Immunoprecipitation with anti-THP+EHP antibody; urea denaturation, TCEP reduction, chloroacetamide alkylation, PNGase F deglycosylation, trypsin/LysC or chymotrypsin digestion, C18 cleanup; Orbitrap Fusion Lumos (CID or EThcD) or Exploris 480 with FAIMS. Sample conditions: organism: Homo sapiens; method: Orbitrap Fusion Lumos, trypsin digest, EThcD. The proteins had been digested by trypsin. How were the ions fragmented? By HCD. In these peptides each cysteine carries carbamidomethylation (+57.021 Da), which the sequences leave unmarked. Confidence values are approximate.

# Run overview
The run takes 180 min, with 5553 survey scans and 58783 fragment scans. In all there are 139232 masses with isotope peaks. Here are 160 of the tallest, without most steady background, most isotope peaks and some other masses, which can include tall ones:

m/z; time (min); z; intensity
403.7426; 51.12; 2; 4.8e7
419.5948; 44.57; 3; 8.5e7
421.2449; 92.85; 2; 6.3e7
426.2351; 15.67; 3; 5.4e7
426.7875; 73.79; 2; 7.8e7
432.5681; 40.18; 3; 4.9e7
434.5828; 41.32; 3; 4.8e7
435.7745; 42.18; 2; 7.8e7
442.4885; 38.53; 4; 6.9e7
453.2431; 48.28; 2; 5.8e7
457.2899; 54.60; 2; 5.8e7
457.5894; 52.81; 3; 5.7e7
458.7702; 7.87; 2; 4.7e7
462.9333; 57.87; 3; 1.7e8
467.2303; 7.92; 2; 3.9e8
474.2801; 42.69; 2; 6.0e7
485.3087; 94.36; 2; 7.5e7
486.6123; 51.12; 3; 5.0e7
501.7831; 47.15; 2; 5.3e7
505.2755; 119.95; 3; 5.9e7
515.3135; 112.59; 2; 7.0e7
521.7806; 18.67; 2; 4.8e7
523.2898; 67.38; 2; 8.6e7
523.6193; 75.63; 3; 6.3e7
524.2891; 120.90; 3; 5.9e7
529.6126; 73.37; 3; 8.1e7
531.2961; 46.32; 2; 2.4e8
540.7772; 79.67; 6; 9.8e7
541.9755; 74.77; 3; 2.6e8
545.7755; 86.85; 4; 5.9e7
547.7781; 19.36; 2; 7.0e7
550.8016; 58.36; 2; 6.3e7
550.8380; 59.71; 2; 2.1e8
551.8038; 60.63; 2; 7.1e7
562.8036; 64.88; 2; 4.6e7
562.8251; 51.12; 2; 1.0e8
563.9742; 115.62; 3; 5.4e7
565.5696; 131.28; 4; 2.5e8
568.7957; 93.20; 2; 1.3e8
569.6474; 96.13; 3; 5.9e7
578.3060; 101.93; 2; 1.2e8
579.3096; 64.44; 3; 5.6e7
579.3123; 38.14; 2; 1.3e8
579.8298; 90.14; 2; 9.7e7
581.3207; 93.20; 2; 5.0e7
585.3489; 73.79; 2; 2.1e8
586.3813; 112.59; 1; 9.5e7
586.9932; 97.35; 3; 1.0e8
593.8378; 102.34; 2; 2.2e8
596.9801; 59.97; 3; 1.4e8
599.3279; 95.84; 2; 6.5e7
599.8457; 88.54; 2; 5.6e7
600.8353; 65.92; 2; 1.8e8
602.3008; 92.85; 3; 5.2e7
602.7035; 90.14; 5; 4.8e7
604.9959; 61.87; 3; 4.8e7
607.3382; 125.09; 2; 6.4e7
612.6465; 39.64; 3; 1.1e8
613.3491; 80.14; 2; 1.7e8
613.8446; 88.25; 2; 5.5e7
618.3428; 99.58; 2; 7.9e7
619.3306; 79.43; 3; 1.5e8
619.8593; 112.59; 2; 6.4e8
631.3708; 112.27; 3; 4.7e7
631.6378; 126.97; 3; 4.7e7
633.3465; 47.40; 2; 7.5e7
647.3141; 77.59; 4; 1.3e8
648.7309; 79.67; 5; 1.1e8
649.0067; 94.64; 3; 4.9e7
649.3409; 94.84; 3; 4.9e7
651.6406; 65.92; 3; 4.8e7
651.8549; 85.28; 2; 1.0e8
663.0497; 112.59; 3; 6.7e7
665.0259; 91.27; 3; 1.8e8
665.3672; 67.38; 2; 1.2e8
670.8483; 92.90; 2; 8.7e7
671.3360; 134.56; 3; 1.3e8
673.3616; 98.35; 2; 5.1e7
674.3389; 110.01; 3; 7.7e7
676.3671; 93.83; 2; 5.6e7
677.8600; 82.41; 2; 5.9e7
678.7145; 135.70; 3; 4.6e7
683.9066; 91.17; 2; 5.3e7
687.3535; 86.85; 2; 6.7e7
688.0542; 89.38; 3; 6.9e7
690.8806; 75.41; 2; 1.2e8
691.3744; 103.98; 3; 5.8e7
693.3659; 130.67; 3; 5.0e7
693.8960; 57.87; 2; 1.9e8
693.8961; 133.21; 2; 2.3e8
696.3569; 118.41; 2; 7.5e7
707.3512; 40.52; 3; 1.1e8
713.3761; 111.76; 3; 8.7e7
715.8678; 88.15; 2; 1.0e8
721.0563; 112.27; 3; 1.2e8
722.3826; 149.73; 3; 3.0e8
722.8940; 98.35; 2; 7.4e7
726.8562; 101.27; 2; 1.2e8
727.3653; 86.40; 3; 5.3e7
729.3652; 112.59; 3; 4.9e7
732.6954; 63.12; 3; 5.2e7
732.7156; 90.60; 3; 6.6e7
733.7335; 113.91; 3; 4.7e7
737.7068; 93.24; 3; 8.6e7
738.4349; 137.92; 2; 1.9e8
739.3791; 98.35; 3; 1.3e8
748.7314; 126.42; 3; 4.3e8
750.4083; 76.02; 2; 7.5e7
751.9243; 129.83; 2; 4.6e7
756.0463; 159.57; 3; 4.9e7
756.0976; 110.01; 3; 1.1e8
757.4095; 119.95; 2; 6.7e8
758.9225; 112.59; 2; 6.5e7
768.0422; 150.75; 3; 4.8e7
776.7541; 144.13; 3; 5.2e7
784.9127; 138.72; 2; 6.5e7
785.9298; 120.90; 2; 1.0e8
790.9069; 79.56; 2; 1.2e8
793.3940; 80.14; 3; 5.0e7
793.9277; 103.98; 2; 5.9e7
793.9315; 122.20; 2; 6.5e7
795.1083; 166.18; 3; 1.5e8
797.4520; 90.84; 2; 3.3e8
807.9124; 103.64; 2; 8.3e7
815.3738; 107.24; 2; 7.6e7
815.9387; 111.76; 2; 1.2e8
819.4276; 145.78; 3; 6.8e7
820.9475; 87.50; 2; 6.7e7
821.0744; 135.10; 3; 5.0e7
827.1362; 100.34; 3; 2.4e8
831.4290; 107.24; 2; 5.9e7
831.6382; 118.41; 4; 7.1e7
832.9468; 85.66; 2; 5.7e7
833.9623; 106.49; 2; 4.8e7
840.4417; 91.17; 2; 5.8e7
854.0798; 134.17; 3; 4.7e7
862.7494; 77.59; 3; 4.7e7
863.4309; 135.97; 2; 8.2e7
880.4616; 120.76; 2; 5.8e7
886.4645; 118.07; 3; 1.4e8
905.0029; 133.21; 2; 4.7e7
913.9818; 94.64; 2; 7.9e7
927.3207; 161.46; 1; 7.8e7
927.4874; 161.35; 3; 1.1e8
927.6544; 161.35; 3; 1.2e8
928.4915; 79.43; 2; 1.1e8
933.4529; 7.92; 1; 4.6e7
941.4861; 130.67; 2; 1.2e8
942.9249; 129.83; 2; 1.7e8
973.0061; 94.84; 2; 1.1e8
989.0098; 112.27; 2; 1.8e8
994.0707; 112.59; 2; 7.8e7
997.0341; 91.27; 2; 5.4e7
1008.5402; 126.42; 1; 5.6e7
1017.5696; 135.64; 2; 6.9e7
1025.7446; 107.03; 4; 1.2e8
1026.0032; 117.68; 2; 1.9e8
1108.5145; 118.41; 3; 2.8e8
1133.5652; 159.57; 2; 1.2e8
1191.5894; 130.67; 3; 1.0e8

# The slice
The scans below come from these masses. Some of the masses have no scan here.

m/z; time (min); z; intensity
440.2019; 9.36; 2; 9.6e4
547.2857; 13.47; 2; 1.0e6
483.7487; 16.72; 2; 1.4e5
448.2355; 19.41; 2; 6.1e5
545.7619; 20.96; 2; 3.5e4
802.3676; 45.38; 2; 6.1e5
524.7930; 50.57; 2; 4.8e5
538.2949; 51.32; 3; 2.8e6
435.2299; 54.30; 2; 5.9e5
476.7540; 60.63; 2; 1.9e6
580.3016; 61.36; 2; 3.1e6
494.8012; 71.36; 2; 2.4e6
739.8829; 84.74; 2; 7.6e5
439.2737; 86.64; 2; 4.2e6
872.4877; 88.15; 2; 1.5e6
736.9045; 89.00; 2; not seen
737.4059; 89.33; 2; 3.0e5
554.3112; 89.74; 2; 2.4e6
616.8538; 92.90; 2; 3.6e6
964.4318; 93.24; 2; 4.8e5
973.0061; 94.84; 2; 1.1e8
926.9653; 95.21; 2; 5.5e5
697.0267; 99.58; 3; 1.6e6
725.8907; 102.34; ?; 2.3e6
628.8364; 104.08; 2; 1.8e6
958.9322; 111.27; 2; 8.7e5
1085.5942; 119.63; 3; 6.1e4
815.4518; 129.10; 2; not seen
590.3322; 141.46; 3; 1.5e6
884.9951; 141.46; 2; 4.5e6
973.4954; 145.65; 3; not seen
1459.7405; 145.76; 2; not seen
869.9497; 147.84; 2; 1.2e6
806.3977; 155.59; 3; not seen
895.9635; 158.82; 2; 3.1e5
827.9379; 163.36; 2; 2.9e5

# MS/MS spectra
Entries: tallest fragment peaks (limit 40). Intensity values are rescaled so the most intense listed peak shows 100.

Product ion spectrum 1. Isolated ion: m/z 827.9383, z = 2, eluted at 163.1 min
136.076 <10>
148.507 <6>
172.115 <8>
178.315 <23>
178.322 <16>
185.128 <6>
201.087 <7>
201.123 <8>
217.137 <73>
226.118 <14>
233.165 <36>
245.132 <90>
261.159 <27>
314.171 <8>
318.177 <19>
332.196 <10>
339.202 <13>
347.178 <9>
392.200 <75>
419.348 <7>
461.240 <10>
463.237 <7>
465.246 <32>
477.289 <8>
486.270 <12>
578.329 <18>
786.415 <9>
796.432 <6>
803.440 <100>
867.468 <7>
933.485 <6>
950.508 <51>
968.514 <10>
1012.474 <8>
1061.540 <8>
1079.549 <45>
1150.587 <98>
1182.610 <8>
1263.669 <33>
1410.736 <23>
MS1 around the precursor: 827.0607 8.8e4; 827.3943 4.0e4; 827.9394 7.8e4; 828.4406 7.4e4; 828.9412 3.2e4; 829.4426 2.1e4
Identified fragments:
- int IA, 185.128
- int AE, 201.087
- a2, 217.137
- int PQ, 226.118
- int LF-CO, 233.165
- b2, 245.132
- int LF, 261.159
- int IAE, 314.171
- y3, 318.177
- int FIA, 332.196
- int PQL, 339.202
- b3, 392.200
- int FIAE, 461.240
- y4, 465.246
- int FPQL, 486.270
- y5, 578.329
- y7-NH3, 786.415
- y7, 803.440
- y8-NH3, 933.485
- y8, 950.508
- y9-H2O, 1061.540
- y9, 1079.549
- y10, 1150.587
- y11, 1263.669
- y12, 1410.736
Shortlist:
  MLFIAEFPQLFGNK, very strong, 99%

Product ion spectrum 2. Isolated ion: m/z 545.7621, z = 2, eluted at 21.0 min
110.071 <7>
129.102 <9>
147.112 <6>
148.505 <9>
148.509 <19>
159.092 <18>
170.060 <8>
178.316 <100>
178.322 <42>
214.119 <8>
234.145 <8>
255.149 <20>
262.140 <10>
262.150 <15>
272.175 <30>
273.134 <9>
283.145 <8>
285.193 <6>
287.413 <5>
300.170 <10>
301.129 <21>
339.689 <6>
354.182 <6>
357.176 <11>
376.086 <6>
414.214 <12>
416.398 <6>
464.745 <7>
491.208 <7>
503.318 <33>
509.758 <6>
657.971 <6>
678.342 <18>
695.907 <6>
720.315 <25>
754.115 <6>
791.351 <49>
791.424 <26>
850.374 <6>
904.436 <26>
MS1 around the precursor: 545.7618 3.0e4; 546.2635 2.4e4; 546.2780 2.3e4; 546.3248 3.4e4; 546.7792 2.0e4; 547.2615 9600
Identified fragments:
- y1-H2O, 129.102
- y1, 147.112
- immonium W, 159.092
- y2, 262.140
- a2, 272.175
- b2, 300.170
- y5-H2O^2, 301.129
- y4, 491.208
- y6, 720.315
- y7, 791.351
- y8, 904.436
Shortlist:
  WLATQNDDK, very strong, 99%

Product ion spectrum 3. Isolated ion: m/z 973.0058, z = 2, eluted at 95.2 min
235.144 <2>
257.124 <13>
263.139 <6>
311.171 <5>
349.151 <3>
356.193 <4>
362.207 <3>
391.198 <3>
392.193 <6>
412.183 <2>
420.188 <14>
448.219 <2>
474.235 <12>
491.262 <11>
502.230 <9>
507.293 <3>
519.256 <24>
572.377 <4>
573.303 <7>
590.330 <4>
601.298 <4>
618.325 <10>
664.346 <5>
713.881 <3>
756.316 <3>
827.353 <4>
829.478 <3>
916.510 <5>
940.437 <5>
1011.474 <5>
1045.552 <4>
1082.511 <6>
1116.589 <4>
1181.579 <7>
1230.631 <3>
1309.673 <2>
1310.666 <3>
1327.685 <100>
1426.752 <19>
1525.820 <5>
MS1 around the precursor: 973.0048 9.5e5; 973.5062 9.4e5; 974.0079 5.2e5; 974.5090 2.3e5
Identified fragments:
- int YV-CO, 235.144
- b3, 257.124
- int YV, 263.139
- int VPN, 311.171
- int GQY, 349.151
- int YVV, 362.207
- int QYV, 391.198
- a4, 392.193
- int PNAE, 412.183
- b4, 420.188
- int GQYV, 448.219
- a5, 491.262
- b5-NH3, 502.230
- b5, 519.256
- y6, 572.377
- a6, 590.330
- b6-NH3, 601.298
- b6, 618.325
- y14^2, 664.346
- y15^2, 713.881
- y9, 829.478
- y10, 916.510
- y11, 1045.552
- y12, 1116.589
- y13, 1230.631
- y14-H2O, 1309.673
- y14-NH3, 1310.666
- y14, 1327.685
- y15, 1426.752
- y16, 1525.820
Shortlist:
  AGQYVVPNAESGAEALAAVK, very strong, 99%

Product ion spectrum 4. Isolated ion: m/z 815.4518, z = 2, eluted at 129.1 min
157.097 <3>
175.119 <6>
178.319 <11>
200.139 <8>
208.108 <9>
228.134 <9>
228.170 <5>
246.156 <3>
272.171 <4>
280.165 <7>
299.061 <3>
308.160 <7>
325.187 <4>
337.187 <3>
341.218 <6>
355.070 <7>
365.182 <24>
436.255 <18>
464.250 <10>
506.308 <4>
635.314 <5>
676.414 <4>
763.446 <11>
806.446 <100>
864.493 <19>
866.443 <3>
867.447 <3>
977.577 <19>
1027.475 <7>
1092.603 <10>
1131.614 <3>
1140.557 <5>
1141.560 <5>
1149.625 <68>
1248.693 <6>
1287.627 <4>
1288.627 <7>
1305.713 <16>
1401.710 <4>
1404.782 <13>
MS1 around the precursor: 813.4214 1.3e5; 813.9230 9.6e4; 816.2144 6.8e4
Identified fragments:
- int VG, 157.097
- y1, 175.119
- b2-H2O, 208.108
- y2, 246.156
- b3-NH3, 308.160
- b3, 325.187
- b4-NH3, 365.182
- b5-NH3, 464.250
- y4, 506.308
- b7-H2O, 635.314
- y6, 676.414
- y7, 763.446
- precursor-H2O^2, 806.446
- y8, 864.493
- y9, 977.577
- y10, 1092.603
- y11-H2O, 1131.614
- y11, 1149.625
- y12, 1248.693
- y13, 1305.713
- y14, 1404.782
Shortlist:
  QPVGVGDLTSGLFLAR, very strong, 99%

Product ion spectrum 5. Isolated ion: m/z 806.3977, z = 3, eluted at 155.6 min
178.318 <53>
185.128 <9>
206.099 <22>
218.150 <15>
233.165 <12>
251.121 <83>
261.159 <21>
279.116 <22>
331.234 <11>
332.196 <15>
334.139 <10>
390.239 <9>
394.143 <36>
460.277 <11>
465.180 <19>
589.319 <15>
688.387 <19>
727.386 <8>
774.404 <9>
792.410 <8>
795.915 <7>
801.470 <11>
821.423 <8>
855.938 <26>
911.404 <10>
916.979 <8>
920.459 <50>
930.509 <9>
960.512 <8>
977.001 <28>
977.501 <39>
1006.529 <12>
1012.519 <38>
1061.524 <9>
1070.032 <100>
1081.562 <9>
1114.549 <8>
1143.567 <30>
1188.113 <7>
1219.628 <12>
Identified fragments:
- int AI, 185.128
- y2, 218.150
- a2, 251.121
- b2, 279.116
- y3, 331.234
- int FDA, 334.139
- b3, 394.143
- y4, 460.277
- b4, 465.180
- y5, 589.319
- y6, 688.387
- y13^2, 774.404
- y7, 801.470
- y14^2, 855.938
- y15^2, 920.459
- y8, 930.509
- y16^2, 977.001
- y16^2 M+1, 977.501
- y17^2, 1012.519
- y18-NH3^2, 1061.524
- y18^2, 1070.032
- y19^2, 1143.567
Shortlist:
  MFDAIEYRGFEQEIVEELAK, very strong, 99%

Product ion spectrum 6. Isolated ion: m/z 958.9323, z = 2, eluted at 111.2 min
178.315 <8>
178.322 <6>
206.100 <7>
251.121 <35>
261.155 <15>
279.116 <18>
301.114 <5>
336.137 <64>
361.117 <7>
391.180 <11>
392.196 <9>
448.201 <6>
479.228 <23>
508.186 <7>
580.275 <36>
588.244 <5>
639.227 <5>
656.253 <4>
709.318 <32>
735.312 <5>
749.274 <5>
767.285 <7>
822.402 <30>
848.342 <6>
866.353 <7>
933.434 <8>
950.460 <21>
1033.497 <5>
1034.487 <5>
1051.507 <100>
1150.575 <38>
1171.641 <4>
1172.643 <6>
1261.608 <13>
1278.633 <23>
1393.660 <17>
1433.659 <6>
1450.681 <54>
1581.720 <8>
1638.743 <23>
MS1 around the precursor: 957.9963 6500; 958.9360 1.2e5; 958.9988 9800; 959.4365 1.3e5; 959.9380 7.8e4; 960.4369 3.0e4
Identified fragments:
- a2, 251.121
- y2, 261.155
- b2, 279.116
- int GDQ, 301.114
- b3, 336.137
- int GMGD, 361.117
- y3, 392.196
- y4, 479.228
- y5, 580.275
- b6, 639.227
- y6, 709.318
- b7-H2O, 749.274
- b7, 767.285
- y7, 822.402
- b8-H2O, 848.342
- b8, 866.353
- y8-NH3, 933.434
- y8, 950.460
- y9-H2O, 1033.497
- y9-NH3, 1034.487
- y9, 1051.507
- y10, 1150.575
- y11-NH3, 1261.608
- y11, 1278.633
- y12, 1393.660
- y13-NH3, 1433.659
- y13, 1450.681
- y14, 1581.720
- y15, 1638.743
Shortlist:
  MFGMGDQVTQLETSMNK, very strong, 99%

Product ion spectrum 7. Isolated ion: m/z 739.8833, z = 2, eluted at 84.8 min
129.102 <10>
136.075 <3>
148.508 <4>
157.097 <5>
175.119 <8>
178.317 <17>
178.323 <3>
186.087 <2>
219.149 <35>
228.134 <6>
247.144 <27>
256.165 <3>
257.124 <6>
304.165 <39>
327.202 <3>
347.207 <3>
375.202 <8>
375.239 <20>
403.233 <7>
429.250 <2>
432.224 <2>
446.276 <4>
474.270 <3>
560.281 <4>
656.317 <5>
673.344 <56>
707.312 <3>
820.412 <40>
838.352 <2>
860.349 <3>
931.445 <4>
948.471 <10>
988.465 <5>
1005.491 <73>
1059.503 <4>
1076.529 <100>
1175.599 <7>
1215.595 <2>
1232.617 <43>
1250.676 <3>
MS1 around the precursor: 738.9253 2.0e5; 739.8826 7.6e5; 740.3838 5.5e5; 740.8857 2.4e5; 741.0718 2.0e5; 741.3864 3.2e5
Identified fragments:
- int VG-CO, 129.102
- int VG, 157.097
- y1, 175.119
- int GQ, 186.087
- a2, 219.149
- int GVA, 228.134
- b2, 247.144
- int VGV, 256.165
- int AGQ, 257.124
- b3, 304.165
- int VGVA, 327.202
- a4, 375.239
- b4, 403.233
- a5, 446.276
- b5, 474.270
- y5-NH3, 656.317
- y5, 673.344
- y6, 820.412
- y7-NH3, 931.445
- y7, 948.471
- y8-NH3, 988.465
- y8, 1005.491
- y9-NH3, 1059.503
- y9, 1076.529
- y10, 1175.599
- y11-NH3, 1215.595
- y11, 1232.617
Shortlist:
  FVGVAGQFPCQIR, very strong, 99%

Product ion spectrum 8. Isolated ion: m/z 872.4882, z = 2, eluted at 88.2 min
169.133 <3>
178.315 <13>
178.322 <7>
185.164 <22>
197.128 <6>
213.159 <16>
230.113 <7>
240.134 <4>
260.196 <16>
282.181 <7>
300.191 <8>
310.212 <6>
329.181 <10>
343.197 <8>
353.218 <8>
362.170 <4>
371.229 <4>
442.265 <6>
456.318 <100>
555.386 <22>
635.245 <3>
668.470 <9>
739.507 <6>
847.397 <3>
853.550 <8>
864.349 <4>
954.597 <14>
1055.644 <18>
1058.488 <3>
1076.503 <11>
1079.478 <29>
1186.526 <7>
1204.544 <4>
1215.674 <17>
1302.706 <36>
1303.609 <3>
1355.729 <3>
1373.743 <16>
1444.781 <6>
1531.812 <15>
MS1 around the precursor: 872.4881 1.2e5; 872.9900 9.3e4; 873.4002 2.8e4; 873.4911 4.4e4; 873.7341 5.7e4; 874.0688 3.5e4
Identified fragments:
- int VP-CO, 169.133
- a2, 185.164
- int VP, 197.128
- b2, 213.159
- int SAA, 230.113
- y2, 260.196
- b3-H2O, 282.181
- b3, 300.191
- int IVP, 310.212
- int VSAA, 329.181
- b4-H2O, 353.218
- b4, 371.229
- b5, 442.265
- y4, 456.318
- y5, 555.386
- y6, 668.470
- y7, 739.507
- y8, 853.550
- y9, 954.597
- y10, 1055.644
- b11-H2O, 1058.488
- b11, 1076.503
- y11, 1215.674
- y12, 1302.706
- y13-H2O, 1355.729
- y13, 1373.743
- y14, 1444.781
- y15, 1531.812
Shortlist:
  IVSAASCTTNAIVPVLK, very strong, 99%

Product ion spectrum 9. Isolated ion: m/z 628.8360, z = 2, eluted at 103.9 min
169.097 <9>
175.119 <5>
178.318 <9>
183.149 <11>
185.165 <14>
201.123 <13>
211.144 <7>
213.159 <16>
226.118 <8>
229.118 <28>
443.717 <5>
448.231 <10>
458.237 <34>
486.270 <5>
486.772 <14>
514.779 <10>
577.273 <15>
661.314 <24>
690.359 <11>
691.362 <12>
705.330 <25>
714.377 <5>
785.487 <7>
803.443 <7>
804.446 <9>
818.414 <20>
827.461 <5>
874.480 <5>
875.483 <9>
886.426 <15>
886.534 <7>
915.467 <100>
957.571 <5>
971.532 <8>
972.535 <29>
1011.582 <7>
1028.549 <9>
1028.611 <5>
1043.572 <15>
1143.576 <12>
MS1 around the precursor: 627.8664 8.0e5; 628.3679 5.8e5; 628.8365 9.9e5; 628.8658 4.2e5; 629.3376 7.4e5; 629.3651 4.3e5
Identified fragments:
- y1, 175.119
- int LP-CO, 183.149
- a2, 201.123
- int LP, 211.144
- b2, 229.118
- y3, 448.231
- y7^2, 458.237
- y8^2, 514.779
- y4, 577.273
- y5, 705.330
- y6, 818.414
- y7, 915.467
- y8, 1028.549
- y9, 1143.576
Shortlist:
  IDLPLQEWSR, very strong, 99%
Probable co-eluting peptide: LVAPAILELCR, charge 2, m/z 627.87; its peaks: b2 213.159, y5 690.359, y6 803.443, y7 874.480, y8 971.532

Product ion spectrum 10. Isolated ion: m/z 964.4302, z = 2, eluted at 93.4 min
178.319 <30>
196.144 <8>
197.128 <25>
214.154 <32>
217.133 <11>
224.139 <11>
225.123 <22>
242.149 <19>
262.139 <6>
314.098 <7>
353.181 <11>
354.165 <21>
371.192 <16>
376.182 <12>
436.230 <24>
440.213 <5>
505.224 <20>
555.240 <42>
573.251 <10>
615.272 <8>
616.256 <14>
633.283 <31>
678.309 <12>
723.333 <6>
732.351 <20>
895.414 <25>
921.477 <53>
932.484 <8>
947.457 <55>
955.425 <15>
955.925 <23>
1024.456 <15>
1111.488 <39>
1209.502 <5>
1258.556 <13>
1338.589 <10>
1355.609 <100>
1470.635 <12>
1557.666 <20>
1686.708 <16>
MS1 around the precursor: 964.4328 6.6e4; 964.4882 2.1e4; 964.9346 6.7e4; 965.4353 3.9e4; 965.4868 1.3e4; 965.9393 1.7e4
Identified fragments:
- a2, 214.154
- b2-H2O, 224.139
- b2-NH3, 225.123
- b2, 242.149
- y2, 262.139
- b3-H2O, 353.181
- b3-NH3, 354.165
- b3, 371.192
- y3, 376.182
- b4-H2O, 440.213
- y4, 505.224
- b5-H2O, 555.240
- b5, 573.251
- y5-H2O, 615.272
- y5-NH3, 616.256
- y5, 633.283
- y11^2, 678.309
- int PFSEYV, 723.333
- y6, 732.351
- y7, 895.414
- precursor-H2O^2, 955.425
- precursor-NH3^2, 955.925
- y8, 1024.456
- y9, 1111.488
- y10, 1258.556
- y11-NH3, 1338.589
- y11, 1355.609
- y12, 1470.635
- y13, 1557.666
- y14, 1686.708
Shortlist:
  QLESDPFSEYVQENDK, very strong, 99%

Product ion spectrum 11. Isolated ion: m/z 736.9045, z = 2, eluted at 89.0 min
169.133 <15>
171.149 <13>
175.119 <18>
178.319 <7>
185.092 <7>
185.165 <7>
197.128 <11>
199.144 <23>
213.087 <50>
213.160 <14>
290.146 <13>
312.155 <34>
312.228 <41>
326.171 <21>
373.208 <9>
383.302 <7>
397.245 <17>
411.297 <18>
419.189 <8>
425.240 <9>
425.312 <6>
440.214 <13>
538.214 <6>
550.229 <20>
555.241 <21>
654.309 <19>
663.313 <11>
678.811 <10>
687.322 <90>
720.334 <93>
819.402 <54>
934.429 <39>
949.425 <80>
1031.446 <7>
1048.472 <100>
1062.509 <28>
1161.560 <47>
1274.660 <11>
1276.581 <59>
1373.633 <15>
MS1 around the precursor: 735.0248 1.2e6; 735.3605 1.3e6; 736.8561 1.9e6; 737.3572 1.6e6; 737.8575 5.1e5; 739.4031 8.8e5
Identified fragments:
- a2, 171.149
- b2, 199.144
- b3, 312.228
- int IPD, 326.171
- y3, 373.208
- a4, 383.302
- b4, 411.297
- int VLVI, 425.312
- int IPDN, 440.214
- y8, 949.425
- y9, 1062.509
- y11, 1274.660
Shortlist:
  VVLVIPDNYSPEK, strong, 90%
Probable co-eluting peptide: VPDINDVGLMEDR, charge 2, m/z 736.86; its peaks: y1 175.119, b2 197.128, y2 290.146, b3 312.155, y3 419.189, b4 425.240, y4 550.229, b6 654.309, y5 663.313, y6 720.334, y7 819.402, y8 934.429, y9 1048.472, y10 1161.560, y11 1276.581, y12 1373.633

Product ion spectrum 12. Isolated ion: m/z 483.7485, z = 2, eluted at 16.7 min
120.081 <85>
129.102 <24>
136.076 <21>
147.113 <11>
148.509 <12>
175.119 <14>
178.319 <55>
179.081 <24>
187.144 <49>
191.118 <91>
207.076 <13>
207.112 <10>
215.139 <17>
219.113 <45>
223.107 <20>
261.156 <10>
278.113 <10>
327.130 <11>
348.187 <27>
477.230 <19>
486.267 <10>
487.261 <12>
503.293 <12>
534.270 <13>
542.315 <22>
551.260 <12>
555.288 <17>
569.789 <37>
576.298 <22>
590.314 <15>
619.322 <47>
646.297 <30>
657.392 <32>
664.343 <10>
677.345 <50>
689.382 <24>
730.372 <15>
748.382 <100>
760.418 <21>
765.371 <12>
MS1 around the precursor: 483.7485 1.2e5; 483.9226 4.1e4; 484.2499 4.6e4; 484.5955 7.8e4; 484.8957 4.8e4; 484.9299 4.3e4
Identified fragments:
- immonium F, 120.081
- y1-H2O, 129.102
- y1, 147.113
- a2, 191.118
- b2, 219.113
- y3, 261.156
- y4, 348.187
- y5, 477.230
- y6, 576.298
- y7, 677.345
- y8-H2O, 730.372
- y8, 748.382
Shortlist:
  AFATVESGGK, very strong, 99%

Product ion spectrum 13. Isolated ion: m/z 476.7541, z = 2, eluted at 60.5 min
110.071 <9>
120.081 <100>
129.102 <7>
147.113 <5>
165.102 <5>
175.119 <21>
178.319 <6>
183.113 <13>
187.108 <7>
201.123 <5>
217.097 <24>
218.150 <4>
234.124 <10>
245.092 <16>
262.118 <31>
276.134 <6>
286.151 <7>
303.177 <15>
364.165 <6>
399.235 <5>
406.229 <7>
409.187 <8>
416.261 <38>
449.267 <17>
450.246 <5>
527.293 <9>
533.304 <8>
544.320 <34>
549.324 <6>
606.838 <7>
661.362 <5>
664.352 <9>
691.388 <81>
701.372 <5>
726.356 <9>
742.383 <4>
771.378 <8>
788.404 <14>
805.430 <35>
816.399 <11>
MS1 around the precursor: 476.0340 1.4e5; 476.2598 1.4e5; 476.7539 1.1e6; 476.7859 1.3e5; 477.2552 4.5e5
Identified fragments:
- immonium F, 120.081
- y1, 175.119
- a2, 234.124
- b2-NH3, 245.092
- b2, 262.118
- int FQ, 276.134
- y2-NH3, 286.151
- y2, 303.177
- y3-NH3, 399.235
- b3, 409.187
- y3, 416.261
- y4-NH3, 527.293
- y4, 544.320
- y5, 691.388
- y6-NH3, 788.404
- y6, 805.430
Shortlist:
  FNFQLQR, very strong, 99%

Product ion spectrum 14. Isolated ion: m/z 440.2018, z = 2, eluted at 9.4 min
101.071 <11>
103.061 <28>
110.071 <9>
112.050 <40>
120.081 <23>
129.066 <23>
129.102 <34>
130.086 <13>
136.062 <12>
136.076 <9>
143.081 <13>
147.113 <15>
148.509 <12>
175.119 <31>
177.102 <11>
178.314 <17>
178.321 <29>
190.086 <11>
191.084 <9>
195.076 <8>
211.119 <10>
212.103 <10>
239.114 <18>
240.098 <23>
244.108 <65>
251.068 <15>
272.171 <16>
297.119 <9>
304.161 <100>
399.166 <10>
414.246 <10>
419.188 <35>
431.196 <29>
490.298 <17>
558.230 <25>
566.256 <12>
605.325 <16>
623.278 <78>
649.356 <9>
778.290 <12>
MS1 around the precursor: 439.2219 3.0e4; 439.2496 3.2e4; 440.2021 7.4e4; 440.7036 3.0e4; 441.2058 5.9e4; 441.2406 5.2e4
Identified fragments:
- a1, 101.071
- immonium F, 120.081
- y1, 175.119
- b2-H2O, 239.114
- b2-NH3, 240.098
- b3-NH3, 297.119
- y2, 304.161
- y3, 419.188
- precursor-H2O^2, 431.196
- b5-H2O, 558.230
- y4, 566.256
- y5, 623.278
Shortlist:
  QQGFDER, very strong, 99%

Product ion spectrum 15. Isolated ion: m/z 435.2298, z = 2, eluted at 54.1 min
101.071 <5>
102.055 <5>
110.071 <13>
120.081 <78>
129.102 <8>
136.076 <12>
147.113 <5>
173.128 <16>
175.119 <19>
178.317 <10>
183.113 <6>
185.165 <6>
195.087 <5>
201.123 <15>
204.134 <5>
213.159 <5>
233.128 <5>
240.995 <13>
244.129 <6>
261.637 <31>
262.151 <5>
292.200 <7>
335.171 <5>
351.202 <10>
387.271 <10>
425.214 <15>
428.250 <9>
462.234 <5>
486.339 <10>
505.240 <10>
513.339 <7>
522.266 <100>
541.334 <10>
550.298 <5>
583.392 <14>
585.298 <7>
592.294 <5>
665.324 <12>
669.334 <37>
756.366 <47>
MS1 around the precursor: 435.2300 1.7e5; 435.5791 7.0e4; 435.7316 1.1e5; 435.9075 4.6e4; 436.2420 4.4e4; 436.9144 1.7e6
Identified fragments:
- immonium F, 120.081
- immonium Y, 136.076
- a2, 173.128
- y1, 175.119
- b2-H2O, 183.113
- b2, 201.123
- y4^2, 261.637
- y2, 262.151
- y5^2, 335.171
- y3, 425.214
- y4-NH3, 505.240
- y4, 522.266
- y5, 669.334
- y6, 756.366
Shortlist:
  LSFPYSR, strong, 95%

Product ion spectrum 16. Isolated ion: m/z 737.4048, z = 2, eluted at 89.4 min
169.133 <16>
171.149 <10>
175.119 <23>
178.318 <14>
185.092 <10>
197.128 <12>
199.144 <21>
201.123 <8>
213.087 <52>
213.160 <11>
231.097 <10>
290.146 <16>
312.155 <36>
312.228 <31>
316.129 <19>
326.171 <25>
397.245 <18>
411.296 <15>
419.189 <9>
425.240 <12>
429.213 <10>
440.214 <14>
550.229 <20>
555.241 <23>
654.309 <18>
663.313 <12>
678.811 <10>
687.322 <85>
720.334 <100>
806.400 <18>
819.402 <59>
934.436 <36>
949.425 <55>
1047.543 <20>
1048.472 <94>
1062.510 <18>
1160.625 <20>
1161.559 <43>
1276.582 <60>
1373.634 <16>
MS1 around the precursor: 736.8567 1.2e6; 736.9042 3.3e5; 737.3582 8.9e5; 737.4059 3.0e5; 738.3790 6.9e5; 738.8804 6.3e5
Identified fragments:
- a2, 171.149
- b2, 199.144
- b3, 312.228
- int IPD, 326.171
- b4, 411.296
- int VIPD, 425.240
- int IPDN, 440.214
- y8, 949.425
- y9, 1062.510
Shortlist:
  VVLVIPDNYSPEK as its M+1 isotope, moderate, 75%

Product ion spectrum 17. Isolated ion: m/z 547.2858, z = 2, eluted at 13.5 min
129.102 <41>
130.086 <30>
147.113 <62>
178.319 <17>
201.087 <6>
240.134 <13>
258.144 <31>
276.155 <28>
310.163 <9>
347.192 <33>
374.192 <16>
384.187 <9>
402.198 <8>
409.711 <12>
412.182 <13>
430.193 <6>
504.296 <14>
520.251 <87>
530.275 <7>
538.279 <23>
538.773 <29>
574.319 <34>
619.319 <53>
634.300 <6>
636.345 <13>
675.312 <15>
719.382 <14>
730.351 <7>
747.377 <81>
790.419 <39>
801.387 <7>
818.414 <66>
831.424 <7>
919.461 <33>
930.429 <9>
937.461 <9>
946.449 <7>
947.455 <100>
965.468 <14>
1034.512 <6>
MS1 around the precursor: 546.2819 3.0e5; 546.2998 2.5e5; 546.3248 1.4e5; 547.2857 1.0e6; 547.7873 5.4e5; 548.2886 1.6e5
Identified fragments:
- y1-H2O, 129.102
- y1-NH3, 130.086
- y1, 147.113
- int AE, 201.087
- y2-H2O, 258.144
- y2, 276.155
- b5^2, 310.163
- y3, 347.192
- b6^2, 374.192
- b7^2, 409.711
- b4, 520.251
- precursor-H2O^2, 538.279
- precursor-NH3^2, 538.773
- y5, 574.319
- b5, 619.319
- a6, 719.382
- b6-NH3, 730.351
- b6, 747.377
- a7, 790.419
- b7-NH3, 801.387
- b7, 818.414
- a8, 919.461
- b8-NH3, 930.429
- y8, 937.461
- b8, 947.455
Shortlist:
  RTFDVQAEK, very strong, 99%

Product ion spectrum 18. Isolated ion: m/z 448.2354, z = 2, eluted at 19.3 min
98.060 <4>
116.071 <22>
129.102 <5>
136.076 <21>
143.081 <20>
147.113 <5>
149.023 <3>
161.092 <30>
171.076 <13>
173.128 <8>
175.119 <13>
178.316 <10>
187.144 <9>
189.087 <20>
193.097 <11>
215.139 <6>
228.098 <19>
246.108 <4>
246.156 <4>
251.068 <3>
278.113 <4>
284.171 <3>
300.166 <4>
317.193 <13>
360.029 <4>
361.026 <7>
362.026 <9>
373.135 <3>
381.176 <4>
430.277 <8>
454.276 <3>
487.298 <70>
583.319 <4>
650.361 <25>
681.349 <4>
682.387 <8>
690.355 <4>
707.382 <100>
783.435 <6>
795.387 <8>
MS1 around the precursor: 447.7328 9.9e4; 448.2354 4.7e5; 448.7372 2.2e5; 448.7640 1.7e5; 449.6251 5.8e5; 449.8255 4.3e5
Identified fragments:
- immonium Y, 136.076
- int AA, 143.081
- a2, 161.092
- b2-H2O, 171.076
- y1, 175.119
- b2, 189.087
- b3-H2O, 228.098
- b3, 246.108
- y2, 246.156
- int GYG, 278.113
- y3-NH3, 300.166
- y3, 317.193
- y4, 430.277
- y5, 487.298
- y6, 650.361
- y7-NH3, 690.355
- y7, 707.382
Shortlist:
  STGYGLAAR, very strong, 99%

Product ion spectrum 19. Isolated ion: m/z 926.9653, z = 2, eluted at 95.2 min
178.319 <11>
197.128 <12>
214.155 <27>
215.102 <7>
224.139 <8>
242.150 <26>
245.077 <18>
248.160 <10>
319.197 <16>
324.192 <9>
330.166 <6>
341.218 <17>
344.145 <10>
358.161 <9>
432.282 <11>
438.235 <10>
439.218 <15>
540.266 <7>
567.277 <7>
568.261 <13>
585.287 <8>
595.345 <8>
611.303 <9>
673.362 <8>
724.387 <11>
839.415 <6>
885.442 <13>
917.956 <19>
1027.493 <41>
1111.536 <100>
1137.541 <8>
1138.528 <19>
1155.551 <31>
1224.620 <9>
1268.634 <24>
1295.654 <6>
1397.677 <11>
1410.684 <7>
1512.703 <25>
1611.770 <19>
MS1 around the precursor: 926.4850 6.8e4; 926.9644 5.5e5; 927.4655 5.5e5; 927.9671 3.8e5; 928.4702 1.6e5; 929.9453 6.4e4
Identified fragments:
- a2, 214.155
- int VD, 215.102
- b2-H2O, 224.139
- b2, 242.150
- int DE, 245.077
- y2, 248.160
- y3, 319.197
- b3-NH3, 324.192
- b3, 341.218
- int VDE, 344.145
- int DEL, 358.161
- y4, 432.282
- b4-H2O, 438.235
- b4-NH3, 439.218
- b5-H2O, 567.277
- b5-NH3, 568.261
- b5, 585.287
- y5, 595.345
- y6, 724.387
- y7, 839.415
- precursor-H2O^2, 917.956
- y9, 1027.493
- y10-H2O, 1137.541
- y10-NH3, 1138.528
- y10, 1155.551
- y11, 1268.634
- y12, 1397.677
- y13, 1512.703
- y14, 1611.770
Shortlist:
  QLVDELQTSDEYLATK, very strong, 99%

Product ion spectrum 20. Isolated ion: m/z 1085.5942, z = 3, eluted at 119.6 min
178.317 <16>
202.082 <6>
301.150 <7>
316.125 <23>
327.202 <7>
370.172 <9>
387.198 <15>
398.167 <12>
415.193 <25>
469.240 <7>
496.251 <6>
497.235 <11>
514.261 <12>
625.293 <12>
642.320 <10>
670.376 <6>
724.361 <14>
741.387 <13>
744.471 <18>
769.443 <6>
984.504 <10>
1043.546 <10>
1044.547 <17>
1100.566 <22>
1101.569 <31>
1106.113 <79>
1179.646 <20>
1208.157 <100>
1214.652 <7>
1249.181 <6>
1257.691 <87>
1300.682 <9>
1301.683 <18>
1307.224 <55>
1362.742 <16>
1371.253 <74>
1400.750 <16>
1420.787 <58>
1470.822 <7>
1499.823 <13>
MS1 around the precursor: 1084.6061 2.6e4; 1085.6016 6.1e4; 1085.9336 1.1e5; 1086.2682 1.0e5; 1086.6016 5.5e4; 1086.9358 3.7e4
Identified fragments:
- b2, 202.082
- int SGGV, 301.150
- b4, 316.125
- int VVQ, 327.202
- a5, 387.198
- b5-NH3, 398.167
- b5, 415.193
- b6-H2O, 496.251
- b6-NH3, 497.235
- b6, 514.261
- b7-NH3, 625.293
- b7, 642.320
- b8-NH3, 724.361
- b8, 741.387
- y6, 744.471
- b11, 1044.547
- y19^2, 1106.113
- y20^2, 1179.646
- y21^2, 1208.157
- y22-NH3^2, 1249.181
- y22^2, 1257.691
- y23^2, 1307.224
- y24-NH3^2, 1362.742
- y24^2, 1371.253
- y12, 1400.750
- y25^2, 1420.787
Shortlist:
  NSGGVVQVVGFPAYLRPLSQPTQDKLNTLR, moderate, 70%
  NSGGVVQVVGFPAYIRPLSQPTQDKLNTLR, very weak, 20%
The I/L forms fit the peaks equally well.

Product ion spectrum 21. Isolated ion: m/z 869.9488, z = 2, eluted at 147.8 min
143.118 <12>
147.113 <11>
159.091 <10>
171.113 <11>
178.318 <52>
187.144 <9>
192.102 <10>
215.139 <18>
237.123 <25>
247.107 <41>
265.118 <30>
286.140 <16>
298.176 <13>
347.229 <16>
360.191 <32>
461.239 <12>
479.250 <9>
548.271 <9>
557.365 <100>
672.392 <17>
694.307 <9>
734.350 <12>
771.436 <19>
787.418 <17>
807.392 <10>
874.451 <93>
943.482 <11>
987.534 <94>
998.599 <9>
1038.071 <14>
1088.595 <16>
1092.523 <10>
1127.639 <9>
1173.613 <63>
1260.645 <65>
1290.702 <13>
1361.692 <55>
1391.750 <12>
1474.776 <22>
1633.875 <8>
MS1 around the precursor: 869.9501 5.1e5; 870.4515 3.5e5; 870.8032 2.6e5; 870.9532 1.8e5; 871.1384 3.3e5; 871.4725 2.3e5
Identified fragments:
- y1, 147.113
- immonium W, 159.091
- int TL-CO, 187.144
- int TL, 215.139
- a2, 237.123
- b2-H2O, 247.107
- b2, 265.118
- int PLS, 298.176
- y3, 347.229
- b3-H2O, 360.191
- b4-H2O, 461.239
- b4, 479.250
- b5-H2O, 548.271
- y5, 557.365
- y6, 672.392
- b6-H2O, 734.350
- y7, 787.418
- y8, 874.451
- y9, 987.534
- y10, 1173.613
- y11, 1260.645
- y12, 1361.692
- y13, 1474.776
Shortlist:
  YTLTSWLSDDPLSIK, very strong, 99%

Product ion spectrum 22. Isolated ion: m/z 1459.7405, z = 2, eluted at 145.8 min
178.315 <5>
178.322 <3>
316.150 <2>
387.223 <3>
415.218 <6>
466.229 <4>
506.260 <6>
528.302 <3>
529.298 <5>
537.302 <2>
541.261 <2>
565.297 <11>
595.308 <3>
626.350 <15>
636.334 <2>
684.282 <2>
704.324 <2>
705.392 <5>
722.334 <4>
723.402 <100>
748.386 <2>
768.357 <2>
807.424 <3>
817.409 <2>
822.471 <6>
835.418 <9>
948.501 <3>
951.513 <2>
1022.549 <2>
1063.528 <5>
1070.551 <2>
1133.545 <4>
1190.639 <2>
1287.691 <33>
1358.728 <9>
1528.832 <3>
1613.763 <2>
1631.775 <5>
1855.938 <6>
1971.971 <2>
Identified fragments:
- b3, 316.150
- a4, 387.223
- b4, 415.218
- int PPAAE, 466.229
- int PPPVD, 506.260
- b5, 528.302
- y5, 529.298
- int PPAAEV, 565.297
- y6, 626.350
- y7-H2O, 705.392
- y7, 723.402
- a8, 807.424
- b8-H2O, 817.409
- y8, 822.471
- b8, 835.418
- b9, 948.501
- y9, 951.513
- y10, 1022.549
- b10, 1063.528
- y12, 1190.639
- y13, 1287.691
- y14, 1358.728
- y16, 1528.832
- b16-H2O, 1613.763
- b16, 1631.775
- y19, 1855.938
Shortlist:
  LSDVLSGYIDPDDGIAPPAAEVPPPVDAK, very strong, 99%

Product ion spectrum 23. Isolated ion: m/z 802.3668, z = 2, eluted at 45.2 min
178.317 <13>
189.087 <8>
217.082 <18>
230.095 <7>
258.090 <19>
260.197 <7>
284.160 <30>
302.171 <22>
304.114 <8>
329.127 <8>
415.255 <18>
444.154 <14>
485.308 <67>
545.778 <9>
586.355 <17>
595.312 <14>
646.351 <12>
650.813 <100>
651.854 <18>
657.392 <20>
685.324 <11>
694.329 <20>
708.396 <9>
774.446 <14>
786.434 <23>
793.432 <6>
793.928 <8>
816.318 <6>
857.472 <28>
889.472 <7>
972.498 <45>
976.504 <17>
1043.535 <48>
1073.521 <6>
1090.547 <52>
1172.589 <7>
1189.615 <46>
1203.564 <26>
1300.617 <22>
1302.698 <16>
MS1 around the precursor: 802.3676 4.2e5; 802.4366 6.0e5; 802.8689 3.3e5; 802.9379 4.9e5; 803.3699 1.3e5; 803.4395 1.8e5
Identified fragments:
- a2, 189.087
- b2, 217.082
- int PC-CO, 230.095
- int PC, 258.090
- y2, 260.197
- b3, 304.114
- int PCA, 329.127
- int PCAD, 444.154
- y5, 485.308
- y6, 586.355
- y13^2, 650.813
- y7, 657.392
- y14-H2O^2, 685.324
- y14^2, 694.329
- y8, 786.434
- y9, 857.472
- y10, 972.498
- y11, 1043.535
- y12, 1203.564
- y13, 1300.617
Shortlist:
  TDSPCADAEATPGALK, very strong, 99%
Probable co-eluting peptide: STIIVNSDKGVEVSR, charge 2, m/z 802.44; its peaks: b3 302.171, b4 415.255, y6 646.351, y7 774.446, y8 889.472, y9 976.504, y10 1090.547, y11 1189.615, y12 1302.698

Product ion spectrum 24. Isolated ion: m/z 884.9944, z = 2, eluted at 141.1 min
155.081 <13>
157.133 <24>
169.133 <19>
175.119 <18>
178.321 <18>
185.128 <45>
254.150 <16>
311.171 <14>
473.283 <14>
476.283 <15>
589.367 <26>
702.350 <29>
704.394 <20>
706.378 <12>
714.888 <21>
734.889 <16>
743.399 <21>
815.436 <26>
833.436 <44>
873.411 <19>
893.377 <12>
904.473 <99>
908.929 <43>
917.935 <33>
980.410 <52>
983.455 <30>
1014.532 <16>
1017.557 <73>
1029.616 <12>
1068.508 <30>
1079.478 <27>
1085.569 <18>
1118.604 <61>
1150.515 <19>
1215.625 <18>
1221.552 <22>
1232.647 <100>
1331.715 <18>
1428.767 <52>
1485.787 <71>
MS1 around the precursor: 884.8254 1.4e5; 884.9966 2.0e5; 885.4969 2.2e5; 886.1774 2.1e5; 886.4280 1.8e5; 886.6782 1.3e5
Identified fragments:
- int GP, 155.081
- a2, 157.133
- y1, 175.119
- b2, 185.128
- int VGP, 254.150
- int PVN, 311.171
- y4, 476.283
- y5, 589.367
- y6, 704.394
- y13-NH3^2, 706.378
- y13^2, 714.888
- y14-NH3^2, 734.889
- y14^2, 743.399
- y7, 833.436
- y8, 904.473
- y9, 1017.557
- y10, 1118.604
- y11-NH3, 1215.625
- y11, 1232.647
- y12, 1331.715
- y13, 1428.767
- y14, 1485.787
Shortlist:
  ALVGPVNTLAEDLSTLR, very strong, 99%
Probable co-eluting peptide: AAFEHAQAHQQLASWSAMLGLAAAVSQDDTMQR, charge 4, m/z 885.93; its peaks: y7 893.377, y8 980.410, y9 1079.478, y10 1150.515, y11 1221.552

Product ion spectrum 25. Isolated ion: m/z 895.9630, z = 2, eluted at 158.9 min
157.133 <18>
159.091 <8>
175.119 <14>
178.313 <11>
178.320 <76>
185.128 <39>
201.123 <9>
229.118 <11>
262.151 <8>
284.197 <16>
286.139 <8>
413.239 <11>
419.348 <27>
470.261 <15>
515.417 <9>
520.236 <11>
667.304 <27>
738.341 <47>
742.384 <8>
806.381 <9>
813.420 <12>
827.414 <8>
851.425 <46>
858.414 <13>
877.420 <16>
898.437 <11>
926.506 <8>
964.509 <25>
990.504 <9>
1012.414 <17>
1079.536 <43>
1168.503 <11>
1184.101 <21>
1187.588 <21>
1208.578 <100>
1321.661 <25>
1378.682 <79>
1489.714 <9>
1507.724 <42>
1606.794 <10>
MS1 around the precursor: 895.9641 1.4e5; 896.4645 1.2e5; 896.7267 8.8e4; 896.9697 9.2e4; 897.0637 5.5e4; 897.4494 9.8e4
Identified fragments:
- a2, 157.133
- y1, 175.119
- b2, 185.128
- int VE-CO, 201.123
- int VE, 229.118
- y2, 262.151
- b3, 284.197
- int VEG, 286.139
- b4, 413.239
- b5, 470.261
- y4, 520.236
- y5, 667.304
- y6, 738.341
- b8, 827.414
- y7, 851.425
- y8, 964.509
- y9, 1079.536
- y10, 1208.578
- y11, 1321.661
- y12, 1378.682
- y13-H2O, 1489.714
- y13, 1507.724
- y14, 1606.794
Shortlist:
  ALVEGIEDILAFEESR, very strong, 99%

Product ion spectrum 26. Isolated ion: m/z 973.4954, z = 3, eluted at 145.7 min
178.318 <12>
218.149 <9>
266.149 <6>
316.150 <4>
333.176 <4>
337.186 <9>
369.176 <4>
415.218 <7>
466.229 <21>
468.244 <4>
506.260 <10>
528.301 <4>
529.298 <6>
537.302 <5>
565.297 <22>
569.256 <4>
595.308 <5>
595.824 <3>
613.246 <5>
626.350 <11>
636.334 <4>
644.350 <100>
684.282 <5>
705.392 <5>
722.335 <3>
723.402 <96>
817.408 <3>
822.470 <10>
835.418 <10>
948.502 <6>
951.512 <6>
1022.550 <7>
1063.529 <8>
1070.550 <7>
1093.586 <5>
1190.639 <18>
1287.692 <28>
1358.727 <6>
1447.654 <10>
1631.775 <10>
The same neutral mass as scan 22, at another charge and at about the same time. Shared peaks include scan 22's y6, y7, y8, y9, y10, y12, y13 and y14.
Identified fragments:
- y2, 218.149
- int APP, 266.149
- b3, 316.150
- y3, 333.176
- int APPA, 337.186
- int PAAE, 369.176
- b4, 415.218
- int PPAAE, 466.229
- int PAAEV, 468.244
- int PPPVD, 506.260
- b5, 528.301
- y5, 529.298
- int PPAAEV, 565.297
- int PDDGIA, 569.256
- y12^2, 595.824
- y6, 626.350
- y13^2, 644.350
- y7-H2O, 705.392
- y7, 723.402
- b8-H2O, 817.408
- y8, 822.470
- b8, 835.418
- b9, 948.502
- y9, 951.512
- y10, 1022.550
- b10, 1063.529
- y11, 1093.586
- y12, 1190.639
- y13, 1287.692
- y14, 1358.727
- b14, 1447.654
- b16, 1631.775
Shortlist:
  LSDVLSGYIDPDDGIAPPAAEVPPPVDAK, very strong, 99%

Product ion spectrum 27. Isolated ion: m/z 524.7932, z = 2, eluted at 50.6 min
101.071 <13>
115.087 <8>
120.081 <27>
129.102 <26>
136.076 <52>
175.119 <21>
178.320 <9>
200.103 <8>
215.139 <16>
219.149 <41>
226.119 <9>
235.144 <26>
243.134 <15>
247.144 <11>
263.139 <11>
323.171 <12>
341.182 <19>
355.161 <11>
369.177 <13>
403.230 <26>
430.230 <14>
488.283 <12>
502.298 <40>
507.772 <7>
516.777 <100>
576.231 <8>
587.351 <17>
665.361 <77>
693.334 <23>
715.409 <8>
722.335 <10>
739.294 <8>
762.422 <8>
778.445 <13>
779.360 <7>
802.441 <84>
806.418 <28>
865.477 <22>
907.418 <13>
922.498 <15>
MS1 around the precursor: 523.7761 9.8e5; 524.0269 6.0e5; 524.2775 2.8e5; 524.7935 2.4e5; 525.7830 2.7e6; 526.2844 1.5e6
Identified fragments:
- immonium Q, 101.071
- immonium F, 120.081
- y1, 175.119
- a2, 219.149
- b2, 247.144
- y4, 488.283
- y5, 587.351
- y6, 715.409
- y7, 802.441
Shortlist:
  FVSQVEALR, very strong, 99%
Probable co-eluting peptide: QGSIYVLDR, charge 2, m/z 525.78; its peaks: y3 403.230, y4 502.298, y5 665.361, y6 778.445, y7 865.477, y8 922.498

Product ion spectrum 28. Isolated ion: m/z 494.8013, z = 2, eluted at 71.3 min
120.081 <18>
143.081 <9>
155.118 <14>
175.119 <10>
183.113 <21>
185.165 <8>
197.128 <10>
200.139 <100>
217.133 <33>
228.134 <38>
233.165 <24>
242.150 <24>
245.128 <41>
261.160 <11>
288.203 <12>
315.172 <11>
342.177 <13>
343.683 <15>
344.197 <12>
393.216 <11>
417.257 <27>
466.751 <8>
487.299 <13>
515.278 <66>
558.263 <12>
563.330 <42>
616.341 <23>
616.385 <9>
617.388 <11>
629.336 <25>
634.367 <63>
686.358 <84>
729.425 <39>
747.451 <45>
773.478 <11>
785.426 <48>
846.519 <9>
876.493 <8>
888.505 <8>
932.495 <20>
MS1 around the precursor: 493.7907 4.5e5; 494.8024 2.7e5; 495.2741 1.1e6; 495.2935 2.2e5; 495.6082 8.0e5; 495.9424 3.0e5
Identified fragments:
- immonium F, 120.081
- b2, 143.081
- y1, 175.119
- b3, 242.150
- y2, 288.203
- y5, 563.330
- y6, 634.367
- y7, 747.451
- y8, 846.519
Shortlist:
  AAVLAGAFIR, very strong, 99%
Probable co-eluting peptide: NLNIPFVGPDNRK, charge 3, m/z 495.27; its peaks: b2 228.134, b3 342.177, y3 417.257, y5 629.336, y6 686.358, y7 785.426, y8 932.495

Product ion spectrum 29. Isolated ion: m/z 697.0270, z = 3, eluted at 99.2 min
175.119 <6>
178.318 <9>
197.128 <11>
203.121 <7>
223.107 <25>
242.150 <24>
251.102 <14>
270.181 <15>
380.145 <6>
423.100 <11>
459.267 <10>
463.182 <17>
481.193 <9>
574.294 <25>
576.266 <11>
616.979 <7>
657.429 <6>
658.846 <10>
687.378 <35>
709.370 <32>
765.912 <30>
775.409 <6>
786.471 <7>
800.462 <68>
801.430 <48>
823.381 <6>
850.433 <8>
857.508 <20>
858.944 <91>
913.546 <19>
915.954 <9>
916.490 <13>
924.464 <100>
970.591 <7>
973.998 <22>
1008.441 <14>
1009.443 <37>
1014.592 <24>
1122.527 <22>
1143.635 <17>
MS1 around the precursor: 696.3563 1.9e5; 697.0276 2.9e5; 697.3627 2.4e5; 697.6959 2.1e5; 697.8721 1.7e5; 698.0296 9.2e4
Identified fragments:
- y1, 175.119
- b3, 242.150
- y10^2, 658.846
- y11^2, 709.370
- y12^2, 765.912
- y6, 775.409
- y13^2, 801.430
- y14-NH3^2, 850.433
- y14^2, 858.944
- y15-NH3^2, 915.954
- y15^2, 924.464
- y16^2, 973.998
Shortlist:
  AAVMDALTTHFRPEFINR, very strong, 99%
Probable co-eluting peptide: SYETILLDVQGR, charge 2, m/z 697.37; its peaks: b2 251.102, b3 380.145, y4 459.267, b4 481.193, y5 574.294, y6 687.378, y7 800.462, y8 913.546, y9 1014.592, y10 1143.635

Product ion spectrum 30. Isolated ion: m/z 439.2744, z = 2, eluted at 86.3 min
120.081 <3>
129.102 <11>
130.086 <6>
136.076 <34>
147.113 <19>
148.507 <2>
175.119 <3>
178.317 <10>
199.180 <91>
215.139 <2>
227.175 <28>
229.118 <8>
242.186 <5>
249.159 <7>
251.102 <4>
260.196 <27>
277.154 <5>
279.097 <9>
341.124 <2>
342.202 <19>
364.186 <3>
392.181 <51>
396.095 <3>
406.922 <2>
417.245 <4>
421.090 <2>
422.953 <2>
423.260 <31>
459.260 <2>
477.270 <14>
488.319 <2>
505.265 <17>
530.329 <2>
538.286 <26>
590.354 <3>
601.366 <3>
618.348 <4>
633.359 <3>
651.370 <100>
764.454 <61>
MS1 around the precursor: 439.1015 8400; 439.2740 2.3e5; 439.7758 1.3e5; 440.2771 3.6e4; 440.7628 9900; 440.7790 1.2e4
Identified fragments:
- y1-H2O, 129.102
- y1-NH3, 130.086
- immonium Y, 136.076
- y1, 147.113
- a2, 199.180
- b2, 227.175
- int LD, 229.118
- y2-H2O, 242.186
- int YL-CO, 249.159
- int DY-CO, 251.102
- y2, 260.196
- int YL, 277.154
- int DY, 279.097
- int LLD, 342.202
- int LDY, 392.181
- y3, 423.260
- int LLDY, 505.265
- y4, 538.286
- a5, 590.354
- b5, 618.348
- y5-H2O, 633.359
- y5, 651.370
- y6, 764.454
Shortlist:
  ILLDYLK, very strong, 99%

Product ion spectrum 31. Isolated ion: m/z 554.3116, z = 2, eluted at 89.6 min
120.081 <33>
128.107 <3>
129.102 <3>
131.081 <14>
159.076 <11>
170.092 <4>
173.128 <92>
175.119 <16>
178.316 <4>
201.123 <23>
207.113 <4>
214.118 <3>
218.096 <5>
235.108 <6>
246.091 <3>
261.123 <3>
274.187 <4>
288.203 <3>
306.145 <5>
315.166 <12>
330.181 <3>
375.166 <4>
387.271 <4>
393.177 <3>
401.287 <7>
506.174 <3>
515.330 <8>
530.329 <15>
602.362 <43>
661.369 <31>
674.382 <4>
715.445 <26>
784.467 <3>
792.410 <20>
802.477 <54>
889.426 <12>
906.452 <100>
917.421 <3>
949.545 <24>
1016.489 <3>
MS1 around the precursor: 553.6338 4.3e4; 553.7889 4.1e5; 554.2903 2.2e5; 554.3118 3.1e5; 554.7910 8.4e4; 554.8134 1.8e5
Identified fragments:
- immonium F, 120.081
- a2, 131.081
- b2, 159.076
- y1, 175.119
- int FS-CO, 207.113
- int FS, 235.108
- y2, 274.187
- b3, 306.145
- b4-H2O, 375.166
- y3, 387.271
- b4, 393.177
- y4, 515.330
- y5, 602.362
- y6, 715.445
- y7-H2O, 784.467
- y7, 802.477
- y8, 949.545
Shortlist:
  SAFSLSQLVR, very strong, 99%
Probable co-eluting peptide: TVNMMELIR, charge 2, m/z 553.79; its peaks: b2 201.123, y2 288.203, b3 315.166, y3 401.287, y4 530.329, y5 661.369, y6 792.410, y7 906.452

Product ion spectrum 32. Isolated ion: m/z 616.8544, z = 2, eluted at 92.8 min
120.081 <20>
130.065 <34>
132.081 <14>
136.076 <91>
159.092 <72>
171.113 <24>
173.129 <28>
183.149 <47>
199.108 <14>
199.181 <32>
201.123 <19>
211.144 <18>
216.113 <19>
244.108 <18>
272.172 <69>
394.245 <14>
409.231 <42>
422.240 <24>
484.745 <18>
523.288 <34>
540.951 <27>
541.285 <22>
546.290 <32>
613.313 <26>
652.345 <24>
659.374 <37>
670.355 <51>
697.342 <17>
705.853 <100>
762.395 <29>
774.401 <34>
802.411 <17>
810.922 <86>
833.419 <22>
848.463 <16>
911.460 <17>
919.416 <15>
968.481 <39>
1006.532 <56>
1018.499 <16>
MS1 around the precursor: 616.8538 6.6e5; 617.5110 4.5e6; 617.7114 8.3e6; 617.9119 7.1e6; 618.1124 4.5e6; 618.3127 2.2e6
Identified fragments:
- immonium F, 120.081
- a2, 199.181
- y7, 848.463
- y9, 1006.532
Shortlist:
  LIGTFIENGLR, weak, 60%
Probable co-eluting peptide: TPPAGVFYQGWSATPIANGSLGHDIHHPR, charge 5, m/z 617.51; its peaks: b2 199.108, y2 272.172, y3 409.231, b6 523.288, y4 546.290, y5 659.374, b7 670.355, y6 774.401, b8 833.419, y7 911.460, y8 968.481, b10 1018.499

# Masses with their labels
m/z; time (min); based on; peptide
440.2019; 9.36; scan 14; QQGFDER
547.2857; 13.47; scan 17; RTFDVQAEK
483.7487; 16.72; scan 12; AFATVESGGK
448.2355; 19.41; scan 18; STGYGLAAR
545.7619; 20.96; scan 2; WLATQNDDK
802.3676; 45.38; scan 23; TDSPCADAEATPGALK
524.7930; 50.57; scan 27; FVSQVEALR
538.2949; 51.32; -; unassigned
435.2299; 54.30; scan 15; LSFPYSR
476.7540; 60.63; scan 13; FNFQLQR
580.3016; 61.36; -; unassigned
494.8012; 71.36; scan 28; AAVLAGAFIR
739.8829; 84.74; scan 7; FVGVAGQFPCQIR
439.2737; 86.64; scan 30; ILLDYLK
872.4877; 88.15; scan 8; IVSAASCTTNAIVPVLK
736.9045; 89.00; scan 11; VVLVIPDNYSPEK
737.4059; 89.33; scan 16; VVLVIPDNYSPEK as its M+1 isotope (uncertain)
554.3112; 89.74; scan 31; SAFSLSQLVR
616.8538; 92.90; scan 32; LIGTFIENGLR (uncertain)
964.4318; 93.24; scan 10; QLESDPFSEYVQENDK
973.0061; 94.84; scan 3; AGQYVVPNAESGAEALAAVK
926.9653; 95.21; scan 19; QLVDELQTSDEYLATK
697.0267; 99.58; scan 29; AAVMDALTTHFRPEFINR
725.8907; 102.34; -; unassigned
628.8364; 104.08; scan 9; IDLPLQEWSR
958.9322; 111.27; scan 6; MFGMGDQVTQLETSMNK
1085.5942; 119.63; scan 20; NSGGVVQVVGFPAYLRPLSQPTQDKLNTLR (I or L uncertain)
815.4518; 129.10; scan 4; QPVGVGDLTSGLFLAR
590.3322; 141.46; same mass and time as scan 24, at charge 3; ALVGPVNTLAEDLSTLR
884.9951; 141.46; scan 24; ALVGPVNTLAEDLSTLR
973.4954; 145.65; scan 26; LSDVLSGYIDPDDGIAPPAAEVPPPVDAK
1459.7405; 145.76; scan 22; LSDVLSGYIDPDDGIAPPAAEVPPPVDAK
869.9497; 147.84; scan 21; YTLTSWLSDDPLSIK
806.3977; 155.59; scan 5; MFDAIEYRGFEQEIVEELAK
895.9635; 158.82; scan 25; ALVEGIEDILAFEESR
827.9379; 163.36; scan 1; MLFIAEFPQLFGNK